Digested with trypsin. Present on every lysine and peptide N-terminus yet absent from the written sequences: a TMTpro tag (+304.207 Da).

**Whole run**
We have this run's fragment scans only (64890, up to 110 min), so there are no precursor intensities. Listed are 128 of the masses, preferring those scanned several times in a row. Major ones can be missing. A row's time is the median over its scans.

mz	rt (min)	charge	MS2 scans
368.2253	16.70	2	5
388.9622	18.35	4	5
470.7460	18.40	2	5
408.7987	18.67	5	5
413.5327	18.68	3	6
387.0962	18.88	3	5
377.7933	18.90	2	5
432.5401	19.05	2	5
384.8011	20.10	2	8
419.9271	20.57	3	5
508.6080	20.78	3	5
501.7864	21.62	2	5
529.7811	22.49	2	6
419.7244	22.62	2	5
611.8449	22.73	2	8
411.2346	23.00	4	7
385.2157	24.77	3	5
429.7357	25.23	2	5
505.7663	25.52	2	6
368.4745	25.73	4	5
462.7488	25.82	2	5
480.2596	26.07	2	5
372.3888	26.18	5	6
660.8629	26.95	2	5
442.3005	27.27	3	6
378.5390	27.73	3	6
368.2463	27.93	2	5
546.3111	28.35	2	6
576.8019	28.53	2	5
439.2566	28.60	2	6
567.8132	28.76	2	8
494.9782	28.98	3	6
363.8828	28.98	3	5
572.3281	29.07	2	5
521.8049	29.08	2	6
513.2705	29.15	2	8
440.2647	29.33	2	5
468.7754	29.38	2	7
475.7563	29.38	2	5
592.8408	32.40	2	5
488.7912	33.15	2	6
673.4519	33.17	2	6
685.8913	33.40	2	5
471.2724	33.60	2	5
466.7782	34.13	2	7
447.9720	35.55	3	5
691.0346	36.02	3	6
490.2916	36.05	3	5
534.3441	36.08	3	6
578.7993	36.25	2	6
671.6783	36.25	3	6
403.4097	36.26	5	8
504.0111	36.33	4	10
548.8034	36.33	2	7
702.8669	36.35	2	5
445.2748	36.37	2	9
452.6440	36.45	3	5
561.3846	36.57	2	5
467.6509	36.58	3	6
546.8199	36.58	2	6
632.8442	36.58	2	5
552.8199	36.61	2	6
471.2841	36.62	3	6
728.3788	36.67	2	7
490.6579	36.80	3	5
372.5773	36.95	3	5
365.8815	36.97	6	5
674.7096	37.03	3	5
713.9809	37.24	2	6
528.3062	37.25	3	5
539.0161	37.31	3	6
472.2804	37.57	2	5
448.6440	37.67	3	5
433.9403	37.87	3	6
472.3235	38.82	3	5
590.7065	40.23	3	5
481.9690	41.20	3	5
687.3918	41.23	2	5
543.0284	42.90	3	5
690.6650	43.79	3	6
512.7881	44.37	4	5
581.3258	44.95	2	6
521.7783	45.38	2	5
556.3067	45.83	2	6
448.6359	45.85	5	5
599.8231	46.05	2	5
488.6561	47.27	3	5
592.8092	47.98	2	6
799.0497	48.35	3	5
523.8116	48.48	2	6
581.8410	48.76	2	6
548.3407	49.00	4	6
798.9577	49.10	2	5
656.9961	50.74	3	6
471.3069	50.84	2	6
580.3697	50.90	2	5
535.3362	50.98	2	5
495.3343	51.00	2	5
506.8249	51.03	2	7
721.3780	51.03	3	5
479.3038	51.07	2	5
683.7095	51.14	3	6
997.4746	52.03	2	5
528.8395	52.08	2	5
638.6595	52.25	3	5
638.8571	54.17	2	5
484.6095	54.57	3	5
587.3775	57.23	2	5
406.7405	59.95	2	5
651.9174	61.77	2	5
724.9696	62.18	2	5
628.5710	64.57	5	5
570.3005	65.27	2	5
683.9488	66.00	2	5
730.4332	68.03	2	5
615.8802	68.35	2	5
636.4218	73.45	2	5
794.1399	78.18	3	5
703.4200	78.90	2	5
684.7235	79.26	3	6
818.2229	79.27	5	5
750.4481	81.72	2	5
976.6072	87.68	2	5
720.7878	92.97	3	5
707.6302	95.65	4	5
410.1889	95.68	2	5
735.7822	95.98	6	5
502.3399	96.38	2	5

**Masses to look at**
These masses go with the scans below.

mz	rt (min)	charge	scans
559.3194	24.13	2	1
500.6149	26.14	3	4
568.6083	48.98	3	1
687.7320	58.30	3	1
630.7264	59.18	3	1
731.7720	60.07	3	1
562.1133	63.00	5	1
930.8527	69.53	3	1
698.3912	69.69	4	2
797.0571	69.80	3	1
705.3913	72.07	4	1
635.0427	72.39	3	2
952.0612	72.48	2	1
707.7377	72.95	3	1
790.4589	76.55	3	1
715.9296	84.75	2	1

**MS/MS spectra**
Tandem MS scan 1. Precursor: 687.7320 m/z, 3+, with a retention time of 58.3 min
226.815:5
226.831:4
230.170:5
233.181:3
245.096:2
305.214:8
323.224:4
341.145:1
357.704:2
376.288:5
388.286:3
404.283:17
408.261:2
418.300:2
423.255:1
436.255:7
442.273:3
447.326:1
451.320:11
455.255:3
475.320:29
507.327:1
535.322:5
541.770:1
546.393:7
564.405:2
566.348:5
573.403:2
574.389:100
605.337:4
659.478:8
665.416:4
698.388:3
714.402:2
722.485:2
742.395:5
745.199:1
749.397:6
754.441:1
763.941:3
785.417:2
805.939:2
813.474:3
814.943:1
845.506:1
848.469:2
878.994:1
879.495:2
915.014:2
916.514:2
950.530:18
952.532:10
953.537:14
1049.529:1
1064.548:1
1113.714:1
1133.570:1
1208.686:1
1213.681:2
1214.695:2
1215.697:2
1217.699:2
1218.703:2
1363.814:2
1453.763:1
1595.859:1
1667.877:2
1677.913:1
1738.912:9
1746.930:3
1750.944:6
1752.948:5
ID: MVYSYTEKK (prob. 90%)
What each peak is: 451.32 y1 +K | 1113.71 y4 +TEK | 1363.81 y6 +SY | 763.94 y7^2+ +Y | 813.47 y8^2+ +V | 436.26 b1 +M | 535.32 b2 +V | 698.39 b3 +Y | 785.42 b4 +S | 1049.53 b6 +YT | 805.94 b8^2+ +EK | 408.26 a1 | 507.33 a2 | 305.21 intact tag
Another precursor seems to contribute: LSDEVTDSPM[+15.9949]VDK [z=3] - 566.35 y2 | 665.42 y3 | 749.40 b4 | 848.47 b5 | 1064.55 b7

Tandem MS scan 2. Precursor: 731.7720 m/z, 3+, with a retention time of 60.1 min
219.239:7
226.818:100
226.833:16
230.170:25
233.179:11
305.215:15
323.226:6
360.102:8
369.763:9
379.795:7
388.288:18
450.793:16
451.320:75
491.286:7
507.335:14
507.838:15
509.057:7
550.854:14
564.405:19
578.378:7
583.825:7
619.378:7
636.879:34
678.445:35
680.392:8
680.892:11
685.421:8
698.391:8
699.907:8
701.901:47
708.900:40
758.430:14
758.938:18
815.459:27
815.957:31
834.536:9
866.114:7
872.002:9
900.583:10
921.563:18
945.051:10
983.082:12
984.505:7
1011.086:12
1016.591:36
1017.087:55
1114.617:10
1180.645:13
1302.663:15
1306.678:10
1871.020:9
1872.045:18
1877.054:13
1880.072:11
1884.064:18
ID: KYLSGDSGVNIK (prob. 99%)
What each peak is: 451.32 y1 +K | 564.41 y2 +I | 678.45 y3 +N | 834.54 y5 +GV | 921.56 y6 +S | 1180.65 y9 +SGD | 900.58 b2 +KY | 450.79 b2^2+ | 507.34 b3^2+ +L | 550.85 b4^2+ +S | 636.88 b6^2+ +GD | 680.39 b7^2+ +S | 708.90 b8^2+ +G | 758.43 b9^2+ +V | 815.46 b10^2+ +N | 872.00 b11^2+ +I | 699.91 b8-H2O^2+ | 305.22 intact tag | 507.84 b3^2+ isotope | 680.89 b7^2+ isotope | 758.94 b9^2+ isotope | 815.96 b10^2+ isotope

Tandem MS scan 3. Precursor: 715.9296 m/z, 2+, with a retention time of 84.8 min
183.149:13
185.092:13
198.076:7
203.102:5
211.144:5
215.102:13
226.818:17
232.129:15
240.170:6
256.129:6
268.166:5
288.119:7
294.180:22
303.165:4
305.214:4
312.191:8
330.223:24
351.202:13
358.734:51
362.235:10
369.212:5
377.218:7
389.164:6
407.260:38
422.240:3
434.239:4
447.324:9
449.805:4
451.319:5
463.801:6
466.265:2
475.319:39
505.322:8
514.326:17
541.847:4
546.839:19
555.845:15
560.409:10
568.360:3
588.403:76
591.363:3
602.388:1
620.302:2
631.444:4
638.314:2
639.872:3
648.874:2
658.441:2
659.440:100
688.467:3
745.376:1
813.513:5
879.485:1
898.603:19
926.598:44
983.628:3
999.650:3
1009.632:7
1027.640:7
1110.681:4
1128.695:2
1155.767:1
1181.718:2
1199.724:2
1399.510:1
ID: GLLAGPLTTANV (prob. 99%)
What each peak is: 232.13 y2 +NV | 303.17 y3 +A | 362.24 b1 +G | 475.32 b2 +L | 588.40 b3 +L | 659.44 b4 +A | 813.51 b6 +GP | 926.60 b7 +L | 1027.64 b8 +T | 1128.70 b9 +T | 1199.72 b10 +A | 215.10 y2-NH3 | 1009.63 b8-H2O | 1110.68 b9-H2O | 1181.72 b10-H2O | 447.32 a2 | 560.41 a3 | 631.44 a4 | 898.60 a7 | 999.65 a8 | 183.15 internal PL-CO | 185.09 internal TT-H2O | 203.10 internal TT | 211.14 internal PL | 268.17 internal GPL | 294.18 internal PLT-H2O | 312.19 internal PLT | 369.21 internal GPLT | 305.21 intact tag

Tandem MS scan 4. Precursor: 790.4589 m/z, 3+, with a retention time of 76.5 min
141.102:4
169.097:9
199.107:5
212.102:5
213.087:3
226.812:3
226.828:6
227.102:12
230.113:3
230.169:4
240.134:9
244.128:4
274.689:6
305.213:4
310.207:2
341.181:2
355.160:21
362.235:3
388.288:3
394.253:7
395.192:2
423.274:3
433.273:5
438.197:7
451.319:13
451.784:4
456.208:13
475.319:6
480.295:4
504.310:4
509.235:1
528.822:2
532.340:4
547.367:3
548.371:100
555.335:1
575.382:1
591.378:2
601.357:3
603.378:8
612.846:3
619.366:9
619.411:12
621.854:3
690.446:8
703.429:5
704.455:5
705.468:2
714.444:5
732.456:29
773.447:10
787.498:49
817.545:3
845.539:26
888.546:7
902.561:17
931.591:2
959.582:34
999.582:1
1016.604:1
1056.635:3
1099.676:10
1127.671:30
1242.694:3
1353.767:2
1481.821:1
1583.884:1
ID: GLGSLLGGPAPEQTPAAPK (prob. 99%)
What each peak is: 451.32 y1 +K | 548.37 y2 +P | 274.69 y2^2+ | 619.41 y3 +A | 310.21 y3^2+ | 690.45 y4 +A | 787.50 y5 +P | 394.25 y5^2+ | 888.55 y6 +T | 1016.60 y7 +Q | 1242.69 y9 +PE | 621.85 y9^2+ | 362.24 b1 +G | 475.32 b2 +L | 532.34 b3 +G | 619.37 b4 +S | 732.46 b5 +L | 845.54 b6 +L | 902.56 b7 +G | 959.58 b8 +G | 1056.64 b9 +P | 1127.67 b10 +A | 1353.77 b12 +PE | 1481.82 b13 +Q | 999.58 y7-NH3 | 612.85 y9-H2O^2+ | 601.36 b4-H2O | 714.44 b5-H2O | 591.38 a4 | 817.55 a6 | 931.59 a8 | 1099.68 a10 | 141.10 internal PA-CO | 169.10 internal PA | 199.11 internal TP | 212.10 internal GGP | 227.10 internal PE | 230.11 internal QT | 240.13 internal PAA | 341.18 internal TPAA | 355.16 internal PEQ | 395.19 internal PAPE | 456.21 internal PEQT | 305.21 intact tag

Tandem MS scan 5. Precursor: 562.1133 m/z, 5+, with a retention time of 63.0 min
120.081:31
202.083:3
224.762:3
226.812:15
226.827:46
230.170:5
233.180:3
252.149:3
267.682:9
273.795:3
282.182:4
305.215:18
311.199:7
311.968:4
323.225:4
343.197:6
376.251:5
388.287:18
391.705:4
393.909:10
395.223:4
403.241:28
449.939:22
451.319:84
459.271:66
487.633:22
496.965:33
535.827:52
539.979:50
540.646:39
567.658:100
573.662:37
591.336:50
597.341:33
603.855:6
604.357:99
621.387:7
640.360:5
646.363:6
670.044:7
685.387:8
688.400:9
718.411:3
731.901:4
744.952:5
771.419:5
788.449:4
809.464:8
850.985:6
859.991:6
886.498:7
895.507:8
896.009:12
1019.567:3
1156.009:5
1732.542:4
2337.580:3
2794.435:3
ID: AFKDHPAIETAFANSM[+15.9949]K (prob. 99%)
What each peak is: 451.32 y1 +K | 685.39 y3 +SM[+15.9949] | 343.20 y3^2+ | 376.25 b1 +A | 535.83 b4^2+ +FKD | 604.36 b5^2+ +H | 403.24 b5^3+ | 688.40 b7^2+ +PA | 459.27 b7^3+ | 496.97 b8^3+ +I | 809.46 b9^2+ +E | 539.98 b9^3+ | 859.99 b10^2+ +T | 573.66 b10^3+ | 895.51 b11^2+ +A | 597.34 b11^3+ | 646.36 b12^3+ +F | 670.04 b13^3+ +A | 621.39 y3-CH4SO | 311.20 y3-CH4SO^2+ | 391.71 y4-NH3^2+ | 850.99 b10-H2O^2+ | 886.50 b11-H2O^2+ | 202.08 internal NS | 282.18 internal PAI | 120.08 immonium F | 305.22 intact tag | 896.01 b11^2+ isotope

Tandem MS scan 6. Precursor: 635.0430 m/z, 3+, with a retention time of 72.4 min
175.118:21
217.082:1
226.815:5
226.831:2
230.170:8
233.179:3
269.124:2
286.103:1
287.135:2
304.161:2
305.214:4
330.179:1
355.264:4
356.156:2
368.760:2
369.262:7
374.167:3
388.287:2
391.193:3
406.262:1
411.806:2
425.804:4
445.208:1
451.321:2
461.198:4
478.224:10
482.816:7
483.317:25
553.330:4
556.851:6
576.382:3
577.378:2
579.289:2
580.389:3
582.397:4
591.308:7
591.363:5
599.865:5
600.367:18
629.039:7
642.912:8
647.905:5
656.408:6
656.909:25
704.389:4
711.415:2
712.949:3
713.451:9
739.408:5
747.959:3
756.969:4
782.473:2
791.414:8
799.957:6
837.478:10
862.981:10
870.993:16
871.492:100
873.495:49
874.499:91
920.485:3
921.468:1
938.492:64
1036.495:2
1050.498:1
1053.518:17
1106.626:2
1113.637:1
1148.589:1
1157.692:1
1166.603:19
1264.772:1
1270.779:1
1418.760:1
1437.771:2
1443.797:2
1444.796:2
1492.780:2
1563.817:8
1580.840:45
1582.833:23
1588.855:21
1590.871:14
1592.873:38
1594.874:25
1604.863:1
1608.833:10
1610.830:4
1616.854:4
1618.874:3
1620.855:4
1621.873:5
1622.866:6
ID: KIDFSLISSER (prob. 99%)
What each peak is: 175.12 y1 +R | 304.16 y2 +E | 391.19 y3 +S | 478.22 y4 +S | 591.31 y5 +I | 704.39 y6 +L | 938.49 y8 +FS | 1053.52 y9 +D | 1166.60 y10 +I | 369.26 b1^2+ +K | 425.80 b2^2+ +I | 483.32 b3^2+ +D | 556.85 b4^2+ +F | 600.37 b5^2+ +S | 656.91 b6^2+ +L | 713.45 b7^2+ +I | 756.97 b8^2+ +S | 287.14 y2-NH3 | 374.17 y3-NH3 | 461.20 y4-NH3 | 920.49 y8-H2O | 921.47 y8-NH3 | 1036.50 y9-NH3 | 1148.59 y10-H2O | 591.36 b5-H2O^2+ | 647.91 b6-H2O^2+ | 747.96 b8-H2O^2+ | 629.04 p-H2O^3+ | 305.21 intact tag

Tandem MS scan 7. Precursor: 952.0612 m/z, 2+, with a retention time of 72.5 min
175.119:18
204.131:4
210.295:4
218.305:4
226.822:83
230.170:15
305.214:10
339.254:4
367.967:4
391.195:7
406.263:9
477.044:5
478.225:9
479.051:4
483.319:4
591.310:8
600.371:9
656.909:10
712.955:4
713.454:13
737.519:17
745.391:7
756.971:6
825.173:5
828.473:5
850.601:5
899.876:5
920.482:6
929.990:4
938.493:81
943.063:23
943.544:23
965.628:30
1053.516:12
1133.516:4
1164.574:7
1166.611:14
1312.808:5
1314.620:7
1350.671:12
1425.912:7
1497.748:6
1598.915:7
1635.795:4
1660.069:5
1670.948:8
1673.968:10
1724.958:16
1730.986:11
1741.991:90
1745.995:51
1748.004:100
Same neutral mass as scan 6, in a different charge state and at about the same time. The peaks in common include that scan's b8^2+, y1, y3, y4, y5, y8, y9 and y10.
ID: KIDFSLISSER (prob. 99%)
What each peak is: 175.12 y1 +R | 391.20 y3 +SE | 478.23 y4 +S | 591.31 y5 +I | 938.49 y8 +FSL | 1053.52 y9 +D | 1166.61 y10 +I | 737.52 b1 +K | 850.60 b2 +I | 965.63 b3 +D | 600.37 b5^2+ +FS | 1312.81 b6 +L | 656.91 b6^2+ | 1425.91 b7 +I | 713.45 b7^2+ | 756.97 b8^2+ +S | 920.48 y8-H2O | 943.06 p-H2O^2+ | 943.54 p-NH3^2+ | 305.21 intact tag

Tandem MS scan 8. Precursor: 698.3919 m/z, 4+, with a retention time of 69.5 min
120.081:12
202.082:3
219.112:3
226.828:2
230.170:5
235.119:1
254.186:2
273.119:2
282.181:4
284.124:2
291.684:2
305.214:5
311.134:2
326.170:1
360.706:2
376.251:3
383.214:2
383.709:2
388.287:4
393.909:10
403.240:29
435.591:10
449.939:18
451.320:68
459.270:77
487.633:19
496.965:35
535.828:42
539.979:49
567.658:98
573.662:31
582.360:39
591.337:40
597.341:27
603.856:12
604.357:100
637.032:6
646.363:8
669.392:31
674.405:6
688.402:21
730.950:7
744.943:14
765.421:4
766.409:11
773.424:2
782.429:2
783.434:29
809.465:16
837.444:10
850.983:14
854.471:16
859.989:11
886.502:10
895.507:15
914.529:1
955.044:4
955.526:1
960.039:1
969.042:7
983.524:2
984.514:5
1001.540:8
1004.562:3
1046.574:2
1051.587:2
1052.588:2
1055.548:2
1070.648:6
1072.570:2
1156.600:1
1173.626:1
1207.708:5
Against scan 5, this peptide measures about 15.99 Da lighter. Recurring here: that scan's b9^2+, b9^3+, b10^2+, b10^3+, b11^2+, b11^3+, b12^3+ and y1. Moved by the same mass: scan 5's y3 to 669.39.
ID: AFKDHPAIETAFANSMK (prob. 99%)
What each peak is: 451.32 y1 +K | 582.36 y2 +M | 291.68 y2^2+ | 669.39 y3 +S | 783.43 y4 +N | 854.47 y5 +A | 1001.54 y6 +F | 1072.57 y7 +A | 1173.63 y8 +T | 376.25 b1 +A | 1070.65 b4 +FKD | 535.83 b4^2+ | 1207.71 b5 +H | 604.36 b5^2+ | 403.24 b5^3+ | 435.59 b6^3+ +P | 688.40 b7^2+ +A | 459.27 b7^3+ | 744.94 b8^2+ +I | 496.97 b8^3+ | 809.47 b9^2+ +E | 539.98 b9^3+ | 859.99 b10^2+ +T | 573.66 b10^3+ | 895.51 b11^2+ +A | 597.34 b11^3+ | 969.04 b12^2+ +F | 646.36 b12^3+ | 1004.56 b13^2+ +A | 765.42 y4-H2O | 766.41 y4-NH3 | 383.21 y4-H2O^2+ | 383.71 y4-NH3^2+ | 837.44 y5-NH3 | 983.52 y6-H2O | 984.51 y6-NH3 | 1055.55 y7-NH3 | 1156.60 y8-NH3 | 850.98 b10-H2O^2+ | 886.50 b11-H2O^2+ | 960.04 b12-H2O^2+ | 202.08 internal NS | 219.11 internal AF | 235.12 internal HP | 273.12 internal ANS | 282.18 internal PAI | 120.08 immonium F | 305.21 intact tag

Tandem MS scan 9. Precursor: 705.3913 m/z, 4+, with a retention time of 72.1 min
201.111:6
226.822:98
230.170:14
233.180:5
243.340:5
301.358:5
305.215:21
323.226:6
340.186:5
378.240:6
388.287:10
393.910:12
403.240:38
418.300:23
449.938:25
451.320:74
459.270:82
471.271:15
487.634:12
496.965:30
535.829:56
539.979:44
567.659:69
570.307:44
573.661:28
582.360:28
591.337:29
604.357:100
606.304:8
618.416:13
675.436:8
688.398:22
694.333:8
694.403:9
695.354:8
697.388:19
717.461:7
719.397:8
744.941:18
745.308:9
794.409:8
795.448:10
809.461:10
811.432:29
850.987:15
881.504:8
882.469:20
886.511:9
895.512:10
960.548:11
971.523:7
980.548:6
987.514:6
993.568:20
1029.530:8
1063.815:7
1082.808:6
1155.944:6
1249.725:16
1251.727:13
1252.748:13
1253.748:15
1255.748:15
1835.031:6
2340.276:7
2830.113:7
Against scan 8, this peptide measures about 28.00 Da heavier. Shared peaks include that scan's b8^2+, b8^3+, b9^2+, b9^3+, b10^3+, b11^2+, y1 and y2. Shifted by that mass: that scan's y3 to 697.39, y4 to 811.43, y5 to 882.47, y6 to 1029.53.
ID: AFKDHPAIETAFANS[+27.9949]MK (prob. 90%)
What each peak is: 451.32 y1 +K | 582.36 y2 +M | 697.39 y3 +S[+27.9949] | 811.43 y4 +N | 882.47 y5 +A | 1029.53 y6 +F | 535.83 b4^2+ | 604.36 b5^2+ +H | 403.24 b5^3+ | 688.40 b7^2+ +PA | 459.27 b7^3+ | 744.94 b8^2+ +I | 496.97 b8^3+ | 809.46 b9^2+ +E | 539.98 b9^3+ | 573.66 b10^3+ +T | 895.51 b11^2+ +A | 340.19 y3-H2O^2+ | 794.41 y4-NH3 | 850.99 b10-H2O^2+ | 886.51 b11-H2O^2+ | 305.22 intact tag

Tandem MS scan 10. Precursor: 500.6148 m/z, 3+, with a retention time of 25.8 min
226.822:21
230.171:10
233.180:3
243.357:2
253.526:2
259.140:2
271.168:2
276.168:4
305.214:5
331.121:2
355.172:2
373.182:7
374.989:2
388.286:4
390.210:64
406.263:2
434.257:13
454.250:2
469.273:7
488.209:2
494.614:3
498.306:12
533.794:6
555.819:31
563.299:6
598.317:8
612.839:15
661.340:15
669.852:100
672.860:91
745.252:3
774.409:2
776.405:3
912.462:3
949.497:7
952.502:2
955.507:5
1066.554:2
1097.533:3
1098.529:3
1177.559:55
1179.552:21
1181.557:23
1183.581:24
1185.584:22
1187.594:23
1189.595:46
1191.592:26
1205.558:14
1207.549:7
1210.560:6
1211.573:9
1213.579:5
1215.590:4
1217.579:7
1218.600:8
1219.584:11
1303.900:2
ID: EEKDNTR (prob. 99%)
What each peak is: 276.17 y2 +TR | 390.21 y3 +N | 469.27 y5^2+ +KD | 533.79 y6^2+ +E | 434.26 b1 +E | 563.30 b2 +E | 498.31 b3^2+ +K | 555.82 b4^2+ +D | 612.84 b5^2+ +N | 259.14 y2-NH3 | 373.18 y3-NH3 | 488.21 y4-NH3 | 406.26 a1 | 494.61 p-H2O^3+ | 305.21 intact tag

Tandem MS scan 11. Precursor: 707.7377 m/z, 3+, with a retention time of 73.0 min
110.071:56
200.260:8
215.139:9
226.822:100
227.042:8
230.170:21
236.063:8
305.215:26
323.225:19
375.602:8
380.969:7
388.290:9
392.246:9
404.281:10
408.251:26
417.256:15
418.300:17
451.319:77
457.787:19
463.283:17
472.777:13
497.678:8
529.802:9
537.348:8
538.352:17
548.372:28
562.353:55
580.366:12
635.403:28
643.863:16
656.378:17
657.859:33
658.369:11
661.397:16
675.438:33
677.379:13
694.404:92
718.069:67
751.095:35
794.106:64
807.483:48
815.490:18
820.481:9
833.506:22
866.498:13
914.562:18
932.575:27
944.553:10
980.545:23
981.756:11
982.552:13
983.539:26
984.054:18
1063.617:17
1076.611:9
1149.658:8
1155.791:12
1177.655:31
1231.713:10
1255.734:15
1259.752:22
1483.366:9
ID: SAVIGTVMNHINEK (prob. 99%)
What each peak is: 451.32 y1 +K | 580.37 y2 +E | 694.40 y3 +N | 807.48 y4 +I | 944.55 y5 +H | 472.78 y5^2+ | 529.80 y6^2+ +N | 392.25 b1 +S | 463.28 b2 +A | 562.35 b3 +V | 675.44 b4 +I | 833.51 b6 +GT | 932.58 b7 +V | 1063.62 b8 +M | 1177.66 b9 +N | 657.86 b10^2+ +H | 677.38 y3-NH3 | 815.49 b6-H2O | 914.56 b7-H2O | 1149.66 a9 | 110.07 immonium H | 305.22 intact tag

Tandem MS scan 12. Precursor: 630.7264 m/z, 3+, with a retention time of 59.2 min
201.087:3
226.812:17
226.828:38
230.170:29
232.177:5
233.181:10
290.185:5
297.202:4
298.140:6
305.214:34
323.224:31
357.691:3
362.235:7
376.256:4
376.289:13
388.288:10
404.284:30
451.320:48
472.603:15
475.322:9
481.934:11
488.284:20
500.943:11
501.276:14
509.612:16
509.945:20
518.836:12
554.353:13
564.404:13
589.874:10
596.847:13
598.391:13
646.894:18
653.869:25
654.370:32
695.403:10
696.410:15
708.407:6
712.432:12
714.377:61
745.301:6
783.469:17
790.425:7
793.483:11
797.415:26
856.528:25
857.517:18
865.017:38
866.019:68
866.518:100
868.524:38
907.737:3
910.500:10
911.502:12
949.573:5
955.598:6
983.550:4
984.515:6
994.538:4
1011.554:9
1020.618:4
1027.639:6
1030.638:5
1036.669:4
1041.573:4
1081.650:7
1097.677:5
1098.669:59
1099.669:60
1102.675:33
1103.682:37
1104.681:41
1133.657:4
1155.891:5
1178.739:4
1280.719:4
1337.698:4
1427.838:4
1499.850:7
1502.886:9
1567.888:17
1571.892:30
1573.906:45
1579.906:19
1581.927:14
ID: GLKEAANFK (prob. 90%)
What each peak is: 451.32 y1 +K | 598.39 y2 +F | 712.43 y3 +N | 783.47 y4 +A | 983.55 y6 +EA | 362.24 b1 +G | 475.32 b2 +L | 1036.67 b4 +KE | 518.84 b4^2+ | 554.35 b5^2+ +A | 1178.74 b6 +A | 589.87 b6^2+ | 646.89 b7^2+ +N | 695.40 y3-NH3 | 305.21 intact tag

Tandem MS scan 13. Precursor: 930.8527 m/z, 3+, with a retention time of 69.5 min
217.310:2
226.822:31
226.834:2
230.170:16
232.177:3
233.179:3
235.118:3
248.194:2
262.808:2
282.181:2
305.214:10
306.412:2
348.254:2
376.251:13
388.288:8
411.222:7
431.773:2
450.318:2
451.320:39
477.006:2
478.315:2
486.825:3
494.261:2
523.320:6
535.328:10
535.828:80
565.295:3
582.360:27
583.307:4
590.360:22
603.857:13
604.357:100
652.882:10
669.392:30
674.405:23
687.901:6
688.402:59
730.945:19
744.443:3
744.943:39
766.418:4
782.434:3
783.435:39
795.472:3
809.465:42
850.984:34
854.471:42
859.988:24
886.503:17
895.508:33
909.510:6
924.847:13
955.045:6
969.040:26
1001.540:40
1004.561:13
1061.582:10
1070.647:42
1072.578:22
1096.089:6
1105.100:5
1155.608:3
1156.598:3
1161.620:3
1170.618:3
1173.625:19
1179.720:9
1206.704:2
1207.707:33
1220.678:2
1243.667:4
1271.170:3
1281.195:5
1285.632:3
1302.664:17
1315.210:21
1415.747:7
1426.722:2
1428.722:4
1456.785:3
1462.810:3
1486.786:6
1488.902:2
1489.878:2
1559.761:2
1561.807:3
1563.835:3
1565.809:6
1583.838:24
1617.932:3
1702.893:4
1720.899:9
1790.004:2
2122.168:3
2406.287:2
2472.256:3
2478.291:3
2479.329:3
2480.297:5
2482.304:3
Same neutral mass as scan 8, in a different charge state and at about the same time. The peaks in common include scan 8's y1, y2, y3, y4, y5, y6, y7 and y8.
ID: AFKDHPAIETAFANSMK (prob. 99%)
What each peak is: 451.32 y1 +K | 582.36 y2 +M | 669.39 y3 +S | 783.44 y4 +N | 854.47 y5 +A | 1001.54 y6 +F | 1072.58 y7 +A | 1173.63 y8 +T | 1302.66 y9 +E | 1415.75 y10 +I | 1486.79 y11 +A | 1583.84 y12 +P | 1720.90 y13 +H | 376.25 b1 +A | 523.32 b2 +F | 478.32 b3^2+ +K | 1070.65 b4 +D | 535.83 b4^2+ | 1207.71 b5 +H | 604.36 b5^2+ | 652.88 b6^2+ +P | 688.40 b7^2+ +A | 744.94 b8^2+ +I | 1617.93 b9 +E | 809.47 b9^2+ | 859.99 b10^2+ +T | 1790.00 b11 +A | 895.51 b11^2+ | 969.04 b12^2+ +F | 1004.56 b13^2+ +A | 2122.17 b14 +N | 1061.58 b14^2+ | 1105.10 b15^2+ +S | 1170.62 b16^2+ +M | 1155.61 y8-H2O | 1156.60 y8-NH3 | 1285.63 y9-NH3 | 1702.89 y13-H2O | 850.98 b10-H2O^2+ | 886.50 b11-H2O^2+ | 1096.09 b15-H2O^2+ | 1161.62 b16-H2O^2+ | 348.25 a1 | 1179.72 a5 | 924.85 p-H2O^3+ | 235.12 internal HP | 282.18 internal PAI | 411.22 internal PAIE | 583.31 internal PAIETA | 305.21 intact tag

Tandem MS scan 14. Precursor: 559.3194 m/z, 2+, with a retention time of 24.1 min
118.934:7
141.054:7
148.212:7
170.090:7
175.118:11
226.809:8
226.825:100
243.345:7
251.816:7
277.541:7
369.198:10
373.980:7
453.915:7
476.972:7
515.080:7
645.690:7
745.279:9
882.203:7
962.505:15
ID: no peptide assigned

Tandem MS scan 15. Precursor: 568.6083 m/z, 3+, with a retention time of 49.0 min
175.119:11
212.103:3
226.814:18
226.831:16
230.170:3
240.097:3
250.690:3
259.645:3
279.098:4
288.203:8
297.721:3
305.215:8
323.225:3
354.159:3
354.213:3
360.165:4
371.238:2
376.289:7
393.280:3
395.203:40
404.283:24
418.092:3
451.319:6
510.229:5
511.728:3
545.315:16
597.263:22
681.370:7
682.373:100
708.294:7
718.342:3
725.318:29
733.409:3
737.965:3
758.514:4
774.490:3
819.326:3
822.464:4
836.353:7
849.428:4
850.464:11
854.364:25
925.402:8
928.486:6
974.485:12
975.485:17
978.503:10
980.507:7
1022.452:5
ID: VYDPAEQSDGYR (prob. 90%)
What each peak is: 175.12 y1 +R | 395.20 y3 +GY | 510.23 y4 +D | 597.26 y5 +S | 725.32 y6 +Q | 854.36 y7 +E | 925.40 y8 +A | 1022.45 y9 +P | 511.73 y9^2+ | 404.28 b1 +V | 682.37 b3 +YD | 850.46 b5 +PA | 708.29 y6-NH3 | 354.16 y6-H2O^2+ | 836.35 y7-H2O | 376.29 a1 | 822.46 a5 | 279.10 internal YD | 305.22 intact tag

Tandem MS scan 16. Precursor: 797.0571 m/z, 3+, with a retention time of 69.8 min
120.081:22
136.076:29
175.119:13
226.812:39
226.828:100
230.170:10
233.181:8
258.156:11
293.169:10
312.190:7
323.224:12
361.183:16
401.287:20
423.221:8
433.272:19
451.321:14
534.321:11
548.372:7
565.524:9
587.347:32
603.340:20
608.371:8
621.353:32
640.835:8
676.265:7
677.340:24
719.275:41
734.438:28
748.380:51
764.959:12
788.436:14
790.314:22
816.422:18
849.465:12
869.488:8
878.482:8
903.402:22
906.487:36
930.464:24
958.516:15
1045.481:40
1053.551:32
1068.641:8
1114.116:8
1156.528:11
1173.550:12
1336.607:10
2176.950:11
ID: QTSLN[+0.9840]GFYQDNGGDADLLR (prob. 99%)
What each peak is: 175.12 y1 +R | 401.29 y3 +LL | 587.35 y5 +AD | 816.42 y8 +GGD | 930.46 y9 +N | 1045.48 y10 +D | 1173.55 y11 +Q | 1336.61 y12 +Y | 433.27 b1 +Q | 534.32 b2 +T | 621.35 b3 +S | 734.44 b4 +L | 849.47 b5 +N[+0.9840] | 906.49 b6 +G | 1053.55 b7 +F | 1156.53 y11-NH3 | 603.34 b3-H2O | 120.08 immonium F | 136.08 immonium Y

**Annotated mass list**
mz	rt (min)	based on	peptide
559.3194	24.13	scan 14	unknown
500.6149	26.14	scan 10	EEKDNTR
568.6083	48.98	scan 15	VYDPAEQSDGYR
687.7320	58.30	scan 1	MVYSYTEKK
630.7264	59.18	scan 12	GLKEAANFK
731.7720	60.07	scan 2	KYLSGDSGVNIK
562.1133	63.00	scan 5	AFKDHPAIETAFANSM[+15.9949]K
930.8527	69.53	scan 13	AFKDHPAIETAFANSMK
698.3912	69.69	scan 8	AFKDHPAIETAFANSMK
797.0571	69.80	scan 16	QTSLN[+0.9840]GFYQDNGGDADLLR
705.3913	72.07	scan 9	AFKDHPAIETAFANS[+27.9949]MK
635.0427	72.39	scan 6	KIDFSLISSER
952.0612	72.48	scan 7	KIDFSLISSER
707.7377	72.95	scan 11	SAVIGTVMNHINEK
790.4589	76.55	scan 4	GLGSLLGGPAPEQTPAAPK
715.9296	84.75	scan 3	GLLAGPLTTANV